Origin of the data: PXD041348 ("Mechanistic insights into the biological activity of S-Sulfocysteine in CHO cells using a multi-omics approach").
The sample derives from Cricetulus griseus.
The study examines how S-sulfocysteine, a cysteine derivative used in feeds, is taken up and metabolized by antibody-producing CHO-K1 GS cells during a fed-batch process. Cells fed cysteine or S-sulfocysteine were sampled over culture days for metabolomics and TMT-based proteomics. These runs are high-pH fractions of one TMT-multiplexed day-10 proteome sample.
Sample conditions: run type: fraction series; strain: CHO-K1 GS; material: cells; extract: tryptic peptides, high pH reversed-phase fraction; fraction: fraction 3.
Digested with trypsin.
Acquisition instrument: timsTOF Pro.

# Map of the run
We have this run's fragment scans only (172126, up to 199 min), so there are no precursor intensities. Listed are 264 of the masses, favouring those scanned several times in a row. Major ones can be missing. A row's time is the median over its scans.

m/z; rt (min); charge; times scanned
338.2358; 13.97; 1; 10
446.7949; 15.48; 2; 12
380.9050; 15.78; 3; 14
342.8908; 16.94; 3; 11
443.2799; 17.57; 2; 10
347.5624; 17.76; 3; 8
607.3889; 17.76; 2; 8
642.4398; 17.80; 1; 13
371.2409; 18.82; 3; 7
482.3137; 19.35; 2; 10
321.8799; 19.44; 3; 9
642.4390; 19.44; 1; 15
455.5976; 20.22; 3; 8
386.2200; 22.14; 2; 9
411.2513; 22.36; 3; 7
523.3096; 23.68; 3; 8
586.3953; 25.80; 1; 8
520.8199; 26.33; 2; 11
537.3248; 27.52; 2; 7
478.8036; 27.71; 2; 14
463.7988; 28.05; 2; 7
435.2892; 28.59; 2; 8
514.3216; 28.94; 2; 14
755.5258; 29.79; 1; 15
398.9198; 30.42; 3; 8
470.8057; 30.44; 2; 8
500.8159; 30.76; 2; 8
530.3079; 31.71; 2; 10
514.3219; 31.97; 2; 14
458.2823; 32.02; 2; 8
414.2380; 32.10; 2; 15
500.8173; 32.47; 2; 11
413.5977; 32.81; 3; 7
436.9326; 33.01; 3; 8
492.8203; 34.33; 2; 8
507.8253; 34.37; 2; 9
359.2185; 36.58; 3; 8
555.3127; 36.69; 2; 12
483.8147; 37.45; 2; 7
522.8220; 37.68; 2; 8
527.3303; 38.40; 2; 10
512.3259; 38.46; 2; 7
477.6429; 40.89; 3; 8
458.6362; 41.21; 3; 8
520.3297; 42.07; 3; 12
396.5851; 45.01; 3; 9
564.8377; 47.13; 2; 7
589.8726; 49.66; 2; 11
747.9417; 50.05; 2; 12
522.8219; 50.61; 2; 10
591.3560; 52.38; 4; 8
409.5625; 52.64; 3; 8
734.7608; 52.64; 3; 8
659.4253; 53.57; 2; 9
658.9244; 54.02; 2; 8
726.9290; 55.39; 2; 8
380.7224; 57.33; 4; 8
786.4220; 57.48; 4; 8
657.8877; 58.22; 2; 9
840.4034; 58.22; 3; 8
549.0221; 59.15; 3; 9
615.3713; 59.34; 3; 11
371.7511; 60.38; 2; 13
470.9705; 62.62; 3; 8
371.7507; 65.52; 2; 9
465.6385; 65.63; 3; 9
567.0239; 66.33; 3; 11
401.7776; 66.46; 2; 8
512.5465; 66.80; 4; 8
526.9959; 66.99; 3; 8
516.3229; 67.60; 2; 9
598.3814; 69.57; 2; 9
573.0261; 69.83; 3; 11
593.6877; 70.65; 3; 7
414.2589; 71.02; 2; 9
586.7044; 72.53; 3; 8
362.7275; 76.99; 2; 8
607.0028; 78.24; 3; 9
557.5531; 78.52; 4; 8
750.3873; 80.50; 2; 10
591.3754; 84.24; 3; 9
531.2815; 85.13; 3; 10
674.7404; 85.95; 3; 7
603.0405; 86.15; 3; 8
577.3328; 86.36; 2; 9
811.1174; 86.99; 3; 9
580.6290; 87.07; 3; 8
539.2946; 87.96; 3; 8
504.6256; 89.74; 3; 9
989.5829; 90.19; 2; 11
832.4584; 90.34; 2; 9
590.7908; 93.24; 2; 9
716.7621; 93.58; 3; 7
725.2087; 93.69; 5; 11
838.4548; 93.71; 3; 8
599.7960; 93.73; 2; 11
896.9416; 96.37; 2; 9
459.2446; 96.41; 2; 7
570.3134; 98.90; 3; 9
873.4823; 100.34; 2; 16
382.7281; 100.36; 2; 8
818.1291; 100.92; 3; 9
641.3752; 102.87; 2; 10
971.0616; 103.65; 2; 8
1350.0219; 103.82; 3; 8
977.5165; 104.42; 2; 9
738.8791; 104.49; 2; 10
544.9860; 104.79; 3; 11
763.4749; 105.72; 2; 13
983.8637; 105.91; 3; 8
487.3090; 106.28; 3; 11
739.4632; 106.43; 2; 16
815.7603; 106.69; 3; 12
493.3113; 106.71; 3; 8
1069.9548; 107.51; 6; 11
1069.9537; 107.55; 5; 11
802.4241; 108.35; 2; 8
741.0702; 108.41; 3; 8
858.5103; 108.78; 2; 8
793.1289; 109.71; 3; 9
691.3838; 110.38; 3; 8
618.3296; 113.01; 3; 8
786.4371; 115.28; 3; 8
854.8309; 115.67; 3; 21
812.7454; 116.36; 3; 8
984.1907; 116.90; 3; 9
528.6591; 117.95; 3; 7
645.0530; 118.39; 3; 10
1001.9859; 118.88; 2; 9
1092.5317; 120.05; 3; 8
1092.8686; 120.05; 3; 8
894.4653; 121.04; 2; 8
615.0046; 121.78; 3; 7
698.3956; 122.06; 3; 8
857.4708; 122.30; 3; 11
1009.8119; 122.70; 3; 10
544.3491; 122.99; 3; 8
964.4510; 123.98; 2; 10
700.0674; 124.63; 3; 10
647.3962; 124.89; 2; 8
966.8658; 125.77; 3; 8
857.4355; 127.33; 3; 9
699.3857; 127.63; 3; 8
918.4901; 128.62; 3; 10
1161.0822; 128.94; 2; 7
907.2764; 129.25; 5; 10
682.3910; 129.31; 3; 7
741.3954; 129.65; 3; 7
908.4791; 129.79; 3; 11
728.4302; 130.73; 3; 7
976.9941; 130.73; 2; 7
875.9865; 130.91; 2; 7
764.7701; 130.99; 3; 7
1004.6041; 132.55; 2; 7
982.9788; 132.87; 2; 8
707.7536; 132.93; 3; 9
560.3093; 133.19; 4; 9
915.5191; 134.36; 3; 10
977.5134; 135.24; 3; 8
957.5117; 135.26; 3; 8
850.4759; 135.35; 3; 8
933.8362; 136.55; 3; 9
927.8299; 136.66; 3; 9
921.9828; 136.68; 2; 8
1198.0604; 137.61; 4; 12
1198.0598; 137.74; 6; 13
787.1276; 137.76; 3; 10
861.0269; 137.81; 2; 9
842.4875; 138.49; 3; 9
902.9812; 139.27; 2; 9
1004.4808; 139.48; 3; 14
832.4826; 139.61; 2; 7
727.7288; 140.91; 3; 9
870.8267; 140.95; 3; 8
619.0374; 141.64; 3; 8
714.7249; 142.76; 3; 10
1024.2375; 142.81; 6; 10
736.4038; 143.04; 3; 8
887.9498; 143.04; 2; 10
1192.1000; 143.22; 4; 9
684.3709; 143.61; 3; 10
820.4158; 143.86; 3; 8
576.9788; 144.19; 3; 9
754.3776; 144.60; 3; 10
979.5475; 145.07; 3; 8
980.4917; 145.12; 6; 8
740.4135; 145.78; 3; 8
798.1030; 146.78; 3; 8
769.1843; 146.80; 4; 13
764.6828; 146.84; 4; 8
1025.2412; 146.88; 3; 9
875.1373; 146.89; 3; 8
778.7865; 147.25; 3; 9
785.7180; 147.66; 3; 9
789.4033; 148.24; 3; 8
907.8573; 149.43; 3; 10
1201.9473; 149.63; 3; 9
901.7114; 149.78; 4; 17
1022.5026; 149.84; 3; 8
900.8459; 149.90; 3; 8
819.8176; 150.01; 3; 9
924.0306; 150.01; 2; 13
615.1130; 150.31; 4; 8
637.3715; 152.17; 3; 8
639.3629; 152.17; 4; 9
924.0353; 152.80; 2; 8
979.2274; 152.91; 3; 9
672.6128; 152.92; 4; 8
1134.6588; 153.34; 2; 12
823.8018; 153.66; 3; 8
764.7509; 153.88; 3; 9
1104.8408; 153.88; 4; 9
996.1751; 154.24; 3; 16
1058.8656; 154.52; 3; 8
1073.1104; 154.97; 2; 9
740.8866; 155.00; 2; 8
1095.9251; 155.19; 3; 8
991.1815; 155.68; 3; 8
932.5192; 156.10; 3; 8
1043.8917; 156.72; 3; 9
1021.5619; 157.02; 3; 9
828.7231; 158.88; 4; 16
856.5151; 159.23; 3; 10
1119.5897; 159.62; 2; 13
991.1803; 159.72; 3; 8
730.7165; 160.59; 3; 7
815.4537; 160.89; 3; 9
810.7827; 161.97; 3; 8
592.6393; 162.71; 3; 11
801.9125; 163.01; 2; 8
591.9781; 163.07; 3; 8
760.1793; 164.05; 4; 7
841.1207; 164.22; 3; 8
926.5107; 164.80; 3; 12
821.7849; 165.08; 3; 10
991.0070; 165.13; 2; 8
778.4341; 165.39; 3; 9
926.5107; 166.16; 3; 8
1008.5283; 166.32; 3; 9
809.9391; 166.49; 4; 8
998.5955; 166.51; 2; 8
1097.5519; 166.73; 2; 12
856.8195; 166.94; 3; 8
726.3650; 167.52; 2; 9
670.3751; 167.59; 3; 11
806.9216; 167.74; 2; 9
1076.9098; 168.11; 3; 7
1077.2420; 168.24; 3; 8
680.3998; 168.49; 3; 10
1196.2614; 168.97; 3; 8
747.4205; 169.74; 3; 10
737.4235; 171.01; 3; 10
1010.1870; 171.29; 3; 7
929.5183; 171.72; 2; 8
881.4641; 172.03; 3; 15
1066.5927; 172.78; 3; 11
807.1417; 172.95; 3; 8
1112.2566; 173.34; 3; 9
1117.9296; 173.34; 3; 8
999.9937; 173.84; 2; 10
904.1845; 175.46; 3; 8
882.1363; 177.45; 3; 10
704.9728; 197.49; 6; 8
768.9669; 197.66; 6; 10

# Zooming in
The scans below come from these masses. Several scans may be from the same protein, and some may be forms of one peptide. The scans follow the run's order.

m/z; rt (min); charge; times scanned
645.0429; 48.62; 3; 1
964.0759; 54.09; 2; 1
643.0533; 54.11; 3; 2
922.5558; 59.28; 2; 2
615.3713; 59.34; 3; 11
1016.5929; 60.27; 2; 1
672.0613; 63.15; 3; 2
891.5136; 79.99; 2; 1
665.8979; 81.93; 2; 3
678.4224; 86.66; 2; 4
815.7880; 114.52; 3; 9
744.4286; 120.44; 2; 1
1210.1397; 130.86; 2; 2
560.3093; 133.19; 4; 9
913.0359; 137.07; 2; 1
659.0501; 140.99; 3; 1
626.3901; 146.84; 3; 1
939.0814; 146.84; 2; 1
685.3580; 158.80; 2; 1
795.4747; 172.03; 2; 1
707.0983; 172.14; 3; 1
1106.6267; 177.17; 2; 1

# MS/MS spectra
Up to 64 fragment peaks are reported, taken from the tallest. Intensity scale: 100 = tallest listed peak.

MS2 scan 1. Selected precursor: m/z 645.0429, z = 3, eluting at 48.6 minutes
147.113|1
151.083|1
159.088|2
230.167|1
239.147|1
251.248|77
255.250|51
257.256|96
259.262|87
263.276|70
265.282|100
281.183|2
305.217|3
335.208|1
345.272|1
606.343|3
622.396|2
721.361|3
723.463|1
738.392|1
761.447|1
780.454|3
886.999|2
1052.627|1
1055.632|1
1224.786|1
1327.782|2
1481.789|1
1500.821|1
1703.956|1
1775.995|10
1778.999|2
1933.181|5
Peak annotations: 305.217: whole tag | 606.343: b3+ | 780.454: y5+ | 1327.782: y7+
Ranked matches:
- (+304.21)-TAEDK(+304.21)GTGNK(+304.21): 0.90

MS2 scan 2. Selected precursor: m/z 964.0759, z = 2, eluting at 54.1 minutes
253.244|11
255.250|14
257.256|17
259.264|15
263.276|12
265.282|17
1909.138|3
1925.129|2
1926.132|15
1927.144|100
Peak annotations: 1927.144: parent+
Ranked matches:
- (+304.21)-EGDK(+304.21)HTLSK(+304.21): 0.60

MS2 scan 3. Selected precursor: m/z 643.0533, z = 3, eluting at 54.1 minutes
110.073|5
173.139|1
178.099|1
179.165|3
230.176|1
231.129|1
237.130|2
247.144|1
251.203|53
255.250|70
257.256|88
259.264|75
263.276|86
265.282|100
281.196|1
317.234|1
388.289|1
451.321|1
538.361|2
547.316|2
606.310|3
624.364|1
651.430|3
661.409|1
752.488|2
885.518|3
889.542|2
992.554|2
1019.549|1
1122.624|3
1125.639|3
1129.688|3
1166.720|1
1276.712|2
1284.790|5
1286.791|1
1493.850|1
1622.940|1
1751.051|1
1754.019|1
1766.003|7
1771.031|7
Peak annotations: 110.073: Imm-H | 651.430: y3+ | 606.310: b3+ | 752.488: y4+ | 889.542: y5+ | 538.361: y2+ | 1276.712: b6+ | 451.321: y1+
Ranked matches:
- (+304.21)-EGDK(+304.21)HTLSK(+304.21): 0.90

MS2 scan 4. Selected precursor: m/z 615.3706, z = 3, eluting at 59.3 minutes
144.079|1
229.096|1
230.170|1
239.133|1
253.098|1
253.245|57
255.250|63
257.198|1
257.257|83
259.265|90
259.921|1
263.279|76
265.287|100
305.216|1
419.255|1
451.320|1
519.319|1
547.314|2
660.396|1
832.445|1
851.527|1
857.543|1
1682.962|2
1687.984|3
Peak annotations: 547.314: b2+ | 419.255: b1+ | 660.396: b3+ | 832.445: b5+ | 451.320: y1+ | 519.319: a2+ | 305.216: whole tag
Ranked matches:
- (+304.21)-NQIGDK(+304.21)EK(+304.21): 0.90

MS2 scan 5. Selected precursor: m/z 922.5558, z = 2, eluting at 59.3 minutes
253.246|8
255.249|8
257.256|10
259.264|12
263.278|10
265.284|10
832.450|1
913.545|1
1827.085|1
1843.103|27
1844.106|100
Peak annotations: 1844.106: parent+ | 832.450: b5+ | 913.545: parent-H2O++
Ranked matches:
- (+304.21)-NQIGDK(+304.21)EK(+304.21): 0.60

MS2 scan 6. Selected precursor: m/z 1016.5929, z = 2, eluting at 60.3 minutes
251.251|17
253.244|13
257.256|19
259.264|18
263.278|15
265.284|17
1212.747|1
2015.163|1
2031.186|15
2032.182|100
Peak annotations: 2032.182: parent+ | 1212.747: y6+
Ranked matches:
- (+304.21)-VTAEDK(+304.21)GTGNK(+304.21): 0.60

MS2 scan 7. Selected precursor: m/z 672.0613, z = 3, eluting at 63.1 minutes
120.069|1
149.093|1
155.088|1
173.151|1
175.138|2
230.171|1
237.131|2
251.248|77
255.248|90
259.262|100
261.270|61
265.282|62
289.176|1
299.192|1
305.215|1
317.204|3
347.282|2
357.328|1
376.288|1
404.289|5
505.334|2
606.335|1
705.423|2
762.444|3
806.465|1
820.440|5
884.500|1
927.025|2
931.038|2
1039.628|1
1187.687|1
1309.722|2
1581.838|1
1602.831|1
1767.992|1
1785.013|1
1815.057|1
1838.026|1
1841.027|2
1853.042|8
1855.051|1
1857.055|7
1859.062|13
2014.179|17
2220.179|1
Peak annotations: 2014.179: parent+ | 404.289: b1+ | 820.440: b5+ | 762.444: y5+ | 505.334: b2+ | 705.423: b4+ | 305.215: whole tag | 376.288: a1+
Ranked matches:
- (+304.21)-VTAEDK(+304.21)GT(-18.01)GNK(+304.21): 0.40

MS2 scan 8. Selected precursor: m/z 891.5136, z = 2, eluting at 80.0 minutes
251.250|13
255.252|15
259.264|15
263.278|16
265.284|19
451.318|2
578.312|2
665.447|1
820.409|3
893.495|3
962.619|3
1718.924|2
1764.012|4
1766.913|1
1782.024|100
Peak annotations: 1782.024: parent+ | 962.619: y6+ | 820.409: b5+ | 578.312: b3+ | 451.318: y1+ | 665.447: y3+
Ranked matches:
- (+304.21)-ASDNQPTVTIK(+304.21): 0.90

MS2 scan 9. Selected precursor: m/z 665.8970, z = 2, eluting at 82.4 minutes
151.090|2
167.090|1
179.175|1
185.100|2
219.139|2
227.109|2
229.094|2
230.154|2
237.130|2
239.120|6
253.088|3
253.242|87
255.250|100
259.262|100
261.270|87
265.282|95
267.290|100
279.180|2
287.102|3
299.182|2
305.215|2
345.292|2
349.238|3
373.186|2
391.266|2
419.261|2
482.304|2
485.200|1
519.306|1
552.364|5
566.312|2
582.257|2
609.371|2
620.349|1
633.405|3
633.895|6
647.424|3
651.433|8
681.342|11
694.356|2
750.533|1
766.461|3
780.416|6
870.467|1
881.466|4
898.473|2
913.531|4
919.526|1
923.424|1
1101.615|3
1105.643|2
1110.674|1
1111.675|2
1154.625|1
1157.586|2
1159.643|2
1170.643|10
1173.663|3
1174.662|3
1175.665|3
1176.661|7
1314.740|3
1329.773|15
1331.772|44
Peak annotations: -
Ranked matches: unidentified

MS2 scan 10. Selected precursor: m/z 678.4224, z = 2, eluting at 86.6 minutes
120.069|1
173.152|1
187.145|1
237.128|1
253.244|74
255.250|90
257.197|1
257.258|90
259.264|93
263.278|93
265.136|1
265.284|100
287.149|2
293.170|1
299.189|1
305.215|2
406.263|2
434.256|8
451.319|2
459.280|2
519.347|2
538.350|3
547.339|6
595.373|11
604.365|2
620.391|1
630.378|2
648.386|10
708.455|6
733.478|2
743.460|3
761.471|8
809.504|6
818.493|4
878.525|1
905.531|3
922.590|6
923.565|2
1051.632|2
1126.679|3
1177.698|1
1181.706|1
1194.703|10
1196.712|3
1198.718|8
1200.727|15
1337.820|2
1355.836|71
Peak annotations: 1355.836: parent+ | 595.373: y3+ | 648.386: b3+ | 761.471: b4+ | 434.256: b1+ | 547.339: b2+ | 708.455: y4+ | 922.590: y6+ | 809.504: y5+ | 818.493: b5+ | 538.350: y2+ | 905.531: b6+ | 743.460: b4-H2O+ | 451.319: y1+ | 630.378: b3-H2O+ | 733.478: a4+ | 519.347: a2+ | 406.263: a1+ | 305.215: whole tag | 620.391: a3+
Ranked matches:
- (+304.21)-ELTIGSK(+304.21): 0.90

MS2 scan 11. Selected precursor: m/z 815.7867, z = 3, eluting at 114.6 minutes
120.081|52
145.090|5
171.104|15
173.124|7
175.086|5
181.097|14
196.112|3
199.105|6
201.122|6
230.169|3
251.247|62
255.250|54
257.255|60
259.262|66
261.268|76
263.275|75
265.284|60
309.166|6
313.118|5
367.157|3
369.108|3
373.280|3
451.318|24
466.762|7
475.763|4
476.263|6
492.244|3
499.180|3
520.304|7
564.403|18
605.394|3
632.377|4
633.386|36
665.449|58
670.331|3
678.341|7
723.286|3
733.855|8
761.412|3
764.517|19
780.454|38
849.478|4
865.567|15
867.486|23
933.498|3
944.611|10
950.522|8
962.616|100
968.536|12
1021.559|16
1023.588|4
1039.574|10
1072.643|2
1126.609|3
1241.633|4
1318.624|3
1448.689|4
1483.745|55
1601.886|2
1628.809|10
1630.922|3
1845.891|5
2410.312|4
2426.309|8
Relative to scan 8, the neutral mass is about 663.33 Da heavier. Shared peaks include that scan's y1+, y3+ and y6+. Moved by the same mass: that scan's b3+ to 1241.633 (b9+ here), b5+ to 1483.745 (b11+ here).
Peak annotations: 962.616: y6+ | 665.449: y3+ | 1483.745: b11+ | 120.081: Imm-F | 780.454: b4+ | 633.386: b3+ | 451.318: y1+ | 867.486: b5+ | 764.517: y4+ | 564.403: y2+ | 1021.559: b7-H2O+ | 865.567: y5+ | 968.536: b6+ | 1039.574: b7+ | 944.611: y6-H2O+ | 950.522: b6-H2O+ | 520.304: b2+ | 201.122: int. TV | 849.478: b5-H2O+ | 1241.633: b9+ | 605.394: a3+ | 1126.609: b8+
Ranked matches:
- (+304.21)-SQIFSTASDNQPTVTIK(+304.21): 0.99

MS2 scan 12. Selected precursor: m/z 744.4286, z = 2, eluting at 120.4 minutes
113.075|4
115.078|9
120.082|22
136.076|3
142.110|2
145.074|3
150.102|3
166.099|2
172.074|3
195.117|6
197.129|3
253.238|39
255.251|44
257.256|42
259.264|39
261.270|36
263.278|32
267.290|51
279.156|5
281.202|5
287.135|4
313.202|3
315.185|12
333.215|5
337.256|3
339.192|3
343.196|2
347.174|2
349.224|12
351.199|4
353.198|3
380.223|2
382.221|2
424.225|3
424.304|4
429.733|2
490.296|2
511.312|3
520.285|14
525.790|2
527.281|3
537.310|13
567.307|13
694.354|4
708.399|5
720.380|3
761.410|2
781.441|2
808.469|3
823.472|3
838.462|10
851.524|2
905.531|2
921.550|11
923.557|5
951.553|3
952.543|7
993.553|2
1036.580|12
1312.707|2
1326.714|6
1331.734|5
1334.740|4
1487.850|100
Peak annotations: 1487.850: parent+ | 120.082: Imm-F | 520.285: y5-NH3+ | 537.310: y5+ | 567.307: b2+ | 1036.580: y10+ | 921.550: y9+ | 838.462: b5+ | 923.557: a6+ | 951.553: b6+ | 808.469: y8+ | 781.441: b4+
Ranked matches:
- (+304.21)-FDLTGIPPAPR: 0.99

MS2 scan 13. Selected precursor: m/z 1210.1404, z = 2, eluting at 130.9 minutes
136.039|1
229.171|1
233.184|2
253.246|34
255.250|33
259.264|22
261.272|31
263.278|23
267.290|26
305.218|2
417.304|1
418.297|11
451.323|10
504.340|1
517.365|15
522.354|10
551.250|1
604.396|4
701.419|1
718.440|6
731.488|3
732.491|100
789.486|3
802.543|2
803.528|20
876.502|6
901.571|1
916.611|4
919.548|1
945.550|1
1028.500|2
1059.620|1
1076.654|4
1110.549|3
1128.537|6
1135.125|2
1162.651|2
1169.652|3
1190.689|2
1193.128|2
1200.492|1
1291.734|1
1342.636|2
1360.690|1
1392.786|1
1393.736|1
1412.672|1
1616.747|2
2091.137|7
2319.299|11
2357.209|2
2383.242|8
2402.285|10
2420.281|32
Peak annotations: -
Ranked matches: unassigned

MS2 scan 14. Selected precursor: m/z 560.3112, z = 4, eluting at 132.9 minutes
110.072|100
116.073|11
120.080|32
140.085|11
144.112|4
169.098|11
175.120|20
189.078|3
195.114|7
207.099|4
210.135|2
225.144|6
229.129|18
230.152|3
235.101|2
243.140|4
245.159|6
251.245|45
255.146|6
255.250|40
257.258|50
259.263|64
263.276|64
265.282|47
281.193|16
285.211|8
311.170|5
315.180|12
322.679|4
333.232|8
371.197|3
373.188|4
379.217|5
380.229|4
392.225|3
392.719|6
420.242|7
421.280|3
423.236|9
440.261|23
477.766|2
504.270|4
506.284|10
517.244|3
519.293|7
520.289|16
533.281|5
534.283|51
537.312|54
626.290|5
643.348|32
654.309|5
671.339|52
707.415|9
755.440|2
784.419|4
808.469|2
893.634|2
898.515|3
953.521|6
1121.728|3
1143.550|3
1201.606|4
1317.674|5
Compared with scan 12, the neutral mass is about 750.37 Da heavier. Shared peaks include scan 12's y5+ and y8+. Moved by the same mass: scan 12's b2+ to 1317.674 (b9+ here).
Peak annotations: 110.072: Imm-H | 537.312: y5+ | 671.339: b3+ | 534.283: b2+ | 120.080: Imm-F | 643.348: a3+ | 440.261: y4+ | 175.120: y1+ | 520.289: y5-NH3+ | 169.098: int. PA | 506.284: a2+ | 423.236: y4-NH3+ | 707.415: y7+ | 519.293: b7-H2O++ | 195.114: int. PP | 420.242: b1+ | 255.146: y2-NH3+ | 392.719: b4++ | 1317.674: b9+ | 654.309: b3-NH3+ | 784.419: b4+ | 477.766: b6++ | 808.469: y8+
Ranked matches:
- (+304.21)-DNHLLGTFDLTGIPPAPR: 0.99

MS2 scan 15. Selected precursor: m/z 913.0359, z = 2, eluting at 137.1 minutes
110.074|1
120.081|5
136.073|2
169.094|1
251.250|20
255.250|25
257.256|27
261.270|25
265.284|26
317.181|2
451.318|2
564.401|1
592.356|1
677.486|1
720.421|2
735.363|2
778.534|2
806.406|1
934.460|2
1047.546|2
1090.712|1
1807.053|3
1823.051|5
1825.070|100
Peak annotations: 1825.070: parent+ | 451.318: y1+ | 934.460: b5+ | 778.534: y4+ | 735.363: b3+ | 1047.546: b6+ | 564.401: y2+ | 806.406: b4+ | 677.486: y3+ | 1090.712: y7+
Ranked matches:
- (+304.21)-WEDAQITLLK(+304.21): 0.90

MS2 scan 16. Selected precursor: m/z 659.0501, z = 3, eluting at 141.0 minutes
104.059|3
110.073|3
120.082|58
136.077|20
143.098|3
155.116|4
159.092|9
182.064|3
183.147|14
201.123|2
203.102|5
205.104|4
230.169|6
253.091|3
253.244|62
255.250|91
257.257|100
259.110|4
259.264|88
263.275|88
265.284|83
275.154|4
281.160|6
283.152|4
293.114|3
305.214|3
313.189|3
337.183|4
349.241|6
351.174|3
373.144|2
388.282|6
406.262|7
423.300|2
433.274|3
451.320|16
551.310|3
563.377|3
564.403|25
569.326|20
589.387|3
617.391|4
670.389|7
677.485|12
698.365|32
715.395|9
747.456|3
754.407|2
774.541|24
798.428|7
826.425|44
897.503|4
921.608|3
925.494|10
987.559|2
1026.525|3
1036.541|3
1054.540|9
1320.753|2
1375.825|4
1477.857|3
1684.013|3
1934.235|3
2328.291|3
Peak annotations: 120.082: Imm-F | 826.425: b4+ | 698.365: b3+ | 564.403: y2+ | 774.541: y4+ | 136.077: Imm-Y | 569.326: b2+ | 451.320: y1+ | 677.485: y3+ | 925.494: b5+ | 1054.540: b6+ | 406.262: b1+ | 798.428: a4+ | 897.503: a5+ | 921.608: y5+ | 551.310: b2-H2O+ | 305.214: whole tag
Ranked matches:
- (+304.21)-TYEQVEFPLLK(+304.21): 0.99

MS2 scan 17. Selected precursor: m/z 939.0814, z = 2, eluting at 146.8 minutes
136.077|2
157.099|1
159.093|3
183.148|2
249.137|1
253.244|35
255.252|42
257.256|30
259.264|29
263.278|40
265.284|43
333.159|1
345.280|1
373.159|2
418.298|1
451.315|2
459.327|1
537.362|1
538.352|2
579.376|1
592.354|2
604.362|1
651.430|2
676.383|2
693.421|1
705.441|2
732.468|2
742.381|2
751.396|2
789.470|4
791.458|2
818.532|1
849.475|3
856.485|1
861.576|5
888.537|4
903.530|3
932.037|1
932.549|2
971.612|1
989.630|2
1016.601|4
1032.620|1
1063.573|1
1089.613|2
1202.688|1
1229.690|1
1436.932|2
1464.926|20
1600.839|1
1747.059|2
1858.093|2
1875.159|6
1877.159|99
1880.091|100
Peak annotations: 1877.159: parent+ | 861.576: y5+ | 1016.601: b6+ | 888.537: b5+ | 789.470: b4+ | 651.430: y3+ | 989.630: y6+ | 676.383: b3+ | 538.352: y2+ | 451.315: y1+ | 971.612: y6-H2O+ | 418.298: b1+
Ranked matches:
- (+304.21)-LEEIVQPIISK(+304.21): 0.90

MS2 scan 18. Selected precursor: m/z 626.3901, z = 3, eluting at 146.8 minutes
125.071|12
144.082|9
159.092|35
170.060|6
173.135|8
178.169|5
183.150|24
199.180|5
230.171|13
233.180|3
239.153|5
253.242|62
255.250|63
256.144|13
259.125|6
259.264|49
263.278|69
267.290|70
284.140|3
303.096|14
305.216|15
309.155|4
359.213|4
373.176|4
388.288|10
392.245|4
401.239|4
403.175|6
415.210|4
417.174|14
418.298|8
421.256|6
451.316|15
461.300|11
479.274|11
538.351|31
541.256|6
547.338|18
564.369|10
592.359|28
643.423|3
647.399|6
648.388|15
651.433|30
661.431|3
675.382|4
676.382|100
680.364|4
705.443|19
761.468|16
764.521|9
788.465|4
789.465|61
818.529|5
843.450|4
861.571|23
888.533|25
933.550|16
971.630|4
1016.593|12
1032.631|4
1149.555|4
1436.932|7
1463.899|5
Same neutral mass as scan 17, in a different charge state and at about the same time. The peaks in common include scan 17's b3+, b4+, b5+, b6+, y1+, y2+, y3+ and y5+.
Peak annotations: 676.382: b3+ | 789.465: b4+ | 538.351: y2+ | 651.433: y3+ | 888.533: b5+ | 861.571: y5+ | 547.338: b2+ | 761.468: a4+ | 305.216: whole tag | 451.316: y1+ | 648.388: a3+ | 1016.593: b6+ | 764.521: y4+ | 418.298: b1+
Ranked matches:
- (+304.21)-LEEIVQPIISK(+304.21): 0.99

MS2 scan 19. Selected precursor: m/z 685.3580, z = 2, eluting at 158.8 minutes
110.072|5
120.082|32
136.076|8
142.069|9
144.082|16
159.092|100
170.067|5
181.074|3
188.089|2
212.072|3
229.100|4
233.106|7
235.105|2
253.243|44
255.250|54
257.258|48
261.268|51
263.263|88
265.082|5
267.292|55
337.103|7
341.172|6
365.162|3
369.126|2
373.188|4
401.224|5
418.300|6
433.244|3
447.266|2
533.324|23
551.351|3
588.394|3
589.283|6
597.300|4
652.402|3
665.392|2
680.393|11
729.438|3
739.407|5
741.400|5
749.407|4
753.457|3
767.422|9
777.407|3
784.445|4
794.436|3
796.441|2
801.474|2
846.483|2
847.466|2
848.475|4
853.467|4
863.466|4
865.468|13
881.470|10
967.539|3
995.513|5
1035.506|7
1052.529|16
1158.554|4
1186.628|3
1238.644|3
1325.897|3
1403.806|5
Peak annotations: 159.092: Imm-W | 120.082: Imm-F | 533.324: b2+ | 1052.529: b7+ | 680.393: b3+ | 881.470: b5+ | 767.422: b4+ | 1035.506: b7-NH3+ | 418.300: b1+ | 995.513: b6+ | 853.467: a5+ | 749.407: b4-H2O+ | 863.466: b5-H2O+ | 652.402: a3+
Ranked matches:
- (+304.21)-LDFSNNGWL: 0.99

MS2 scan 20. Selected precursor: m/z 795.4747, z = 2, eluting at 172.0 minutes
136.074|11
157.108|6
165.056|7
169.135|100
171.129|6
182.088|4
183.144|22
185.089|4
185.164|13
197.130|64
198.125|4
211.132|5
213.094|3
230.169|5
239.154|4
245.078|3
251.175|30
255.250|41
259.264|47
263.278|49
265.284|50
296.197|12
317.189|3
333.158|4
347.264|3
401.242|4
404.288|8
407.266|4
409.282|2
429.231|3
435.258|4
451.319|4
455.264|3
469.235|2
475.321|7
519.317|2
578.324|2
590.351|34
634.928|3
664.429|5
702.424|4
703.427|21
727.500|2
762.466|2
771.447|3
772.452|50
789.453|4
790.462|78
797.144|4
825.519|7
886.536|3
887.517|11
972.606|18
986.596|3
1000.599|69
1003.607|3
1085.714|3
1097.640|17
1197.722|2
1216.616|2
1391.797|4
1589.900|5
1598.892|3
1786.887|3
Peak annotations: 790.462: b5+ | 1000.599: b7+ | 772.452: b5-H2O+ | 590.351: b3+ | 703.427: b4+ | 972.606: a7+ | 1097.640: b8+ | 296.197: int. PVV | 887.517: b6+ | 136.074: Imm-Y | 404.288: b1+ | 475.321: b2+ | 407.266: int. PIPV | 409.282: int. IPVV | 762.466: a5+
Ranked matches:
- (+304.21)-VADLSPIPVVLY: 0.95

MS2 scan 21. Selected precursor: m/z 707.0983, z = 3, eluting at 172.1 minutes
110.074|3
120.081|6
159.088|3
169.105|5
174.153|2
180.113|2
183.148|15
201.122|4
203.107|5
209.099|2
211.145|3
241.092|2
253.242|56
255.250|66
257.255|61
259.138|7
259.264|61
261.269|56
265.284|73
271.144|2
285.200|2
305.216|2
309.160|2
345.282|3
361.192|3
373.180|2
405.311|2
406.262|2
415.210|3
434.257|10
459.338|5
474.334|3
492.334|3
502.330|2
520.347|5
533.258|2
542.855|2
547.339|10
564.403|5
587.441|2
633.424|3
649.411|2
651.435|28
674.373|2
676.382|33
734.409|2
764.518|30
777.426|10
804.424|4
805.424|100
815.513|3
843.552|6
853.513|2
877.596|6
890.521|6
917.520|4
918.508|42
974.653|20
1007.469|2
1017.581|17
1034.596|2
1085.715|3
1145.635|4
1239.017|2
Peak annotations: 805.424: b4+ | 918.508: b5+ | 676.382: b3+ | 764.518: y4+ | 651.435: y3+ | 974.653: y6+ | 1017.581: b6+ | 434.257: b1+ | 547.339: b2+ | 777.426: a4+ | 877.596: y5+ | 564.403: y2+ | 1145.635: b7+ | 633.424: y3-H2O+ | 542.855: y7-H2O++ | 406.262: a1+ | 305.216: whole tag
Ranked matches:
- (+304.21)-ELEEIVQPIISK(+304.21)L: 0.99

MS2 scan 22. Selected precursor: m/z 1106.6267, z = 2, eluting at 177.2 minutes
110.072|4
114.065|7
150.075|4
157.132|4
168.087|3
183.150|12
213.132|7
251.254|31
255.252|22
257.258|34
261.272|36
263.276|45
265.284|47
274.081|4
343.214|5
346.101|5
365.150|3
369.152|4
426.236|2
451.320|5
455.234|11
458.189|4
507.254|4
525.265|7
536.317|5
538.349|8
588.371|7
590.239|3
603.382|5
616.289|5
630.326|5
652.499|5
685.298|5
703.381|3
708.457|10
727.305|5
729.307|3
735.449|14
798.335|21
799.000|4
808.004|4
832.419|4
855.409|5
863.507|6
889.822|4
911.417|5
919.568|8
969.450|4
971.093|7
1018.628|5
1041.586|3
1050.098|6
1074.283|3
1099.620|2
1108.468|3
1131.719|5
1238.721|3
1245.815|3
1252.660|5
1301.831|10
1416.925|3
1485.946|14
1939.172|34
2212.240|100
Peak annotations: 2212.240: parent+ | 1939.172: y15+ | 798.335: b7+ | 1485.946: y11+ | 735.449: y3+ | 1301.831: y9+ | 919.568: y5+ | 525.265: int. PLDQA | 588.371: y2+ | 1050.098: y16++ | 911.417: b8+ | 727.305: b6+ | 1018.628: y6+ | 1131.719: y7+ | 451.320: y1+ | 799.000: y12-NH3++ | 110.072: Imm-H | 274.081: b2+ | 1041.586: y16-NH3++
Ranked matches:
- (+42.01)-AC(+57.02)PLDQAIGLLVAIFHK(+304.21): 0.99

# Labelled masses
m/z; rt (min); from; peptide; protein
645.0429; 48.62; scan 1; (+304.21)-TAEDK(+304.21)GTGNK(+304.21); HSPA5
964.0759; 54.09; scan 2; (+304.21)-EGDK(+304.21)HTLSK(+304.21) (uncertain); Protein S100-A4 (A0A061IQJ9), if the peptide is right
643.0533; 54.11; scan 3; (+304.21)-EGDK(+304.21)HTLSK(+304.21); Protein S100-A4 (A0A061IQJ9)
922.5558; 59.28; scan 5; (+304.21)-NQIGDK(+304.21)EK(+304.21) (uncertain); HSPA5, if the peptide is right
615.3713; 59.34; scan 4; (+304.21)-NQIGDK(+304.21)EK(+304.21); HSPA5
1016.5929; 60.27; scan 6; (+304.21)-VTAEDK(+304.21)GTGNK(+304.21) (uncertain); HSPA5, if the peptide is right
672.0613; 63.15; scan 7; (+304.21)-VTAEDK(+304.21)GT(-18.01)GNK(+304.21) (only a guess); HSPA5, if the peptide is right
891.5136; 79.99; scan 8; (+304.21)-ASDNQPTVTIK(+304.21); HSPA5
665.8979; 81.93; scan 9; no label; -
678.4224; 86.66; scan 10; (+304.21)-ELTIGSK(+304.21); Protein S100-A4 (A0A061IQJ9)
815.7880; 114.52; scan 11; (+304.21)-SQIFSTASDNQPTVTIK(+304.21); HSPA5
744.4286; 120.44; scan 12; (+304.21)-FDLTGIPPAPR; HSPA5
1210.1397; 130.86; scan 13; no label; -
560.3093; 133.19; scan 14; (+304.21)-DNHLLGTFDLTGIPPAPR; HSPA5
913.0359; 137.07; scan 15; (+304.21)-WEDAQITLLK(+304.21); Snx2
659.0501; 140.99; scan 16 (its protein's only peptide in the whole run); (+304.21)-TYEQVEFPLLK(+304.21); Adnp (rests on one peptide)
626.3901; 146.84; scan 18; (+304.21)-LEEIVQPIISK(+304.21); HSPA5
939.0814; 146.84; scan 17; (+304.21)-LEEIVQPIISK(+304.21); HSPA5
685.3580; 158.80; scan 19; (+304.21)-LDFSNNGWL; 4-hydroxy-2-oxoglutarate aldolase, mitochondrial (G3GZX4)
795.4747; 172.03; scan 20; (+304.21)-VADLSPIPVVLY; 4-hydroxy-2-oxoglutarate aldolase, mitochondrial (G3GZX4)
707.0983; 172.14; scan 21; (+304.21)-ELEEIVQPIISK(+304.21)L; HSPA5
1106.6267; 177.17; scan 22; (+42.01)-AC(+57.02)PLDQAIGLLVAIFHK(+304.21); Protein S100-A4 (A0A061IQJ9)

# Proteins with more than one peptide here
- Scans 1, 4, 8, 11, 12, 14, 17, 18 and 21: 8 peptides of Endoplasmic reticulum chaperone BiP (HSPA5, G3I8R9). These scans cover residues 448-464, 475-492, 512-521, 574-581 and 622-634 of its 654 residues. Scans 5, 6 and 7 may belong here too.
- Scans 3, 10 and 22: 3 peptides of Protein S100-A4 (H671_1g1493, A0A061IQJ9). These scans cover residues 161-177, 182-190 and 200-206 of its 248 residues. Scan 2 may belong here too.
- Scans 19 and 20: 2 peptides of 4-hydroxy-2-oxoglutarate aldolase, mitochondrial (I79_003422, G3GZX4). These scans cover residues 634-645 and 796-804 of its 804 residues.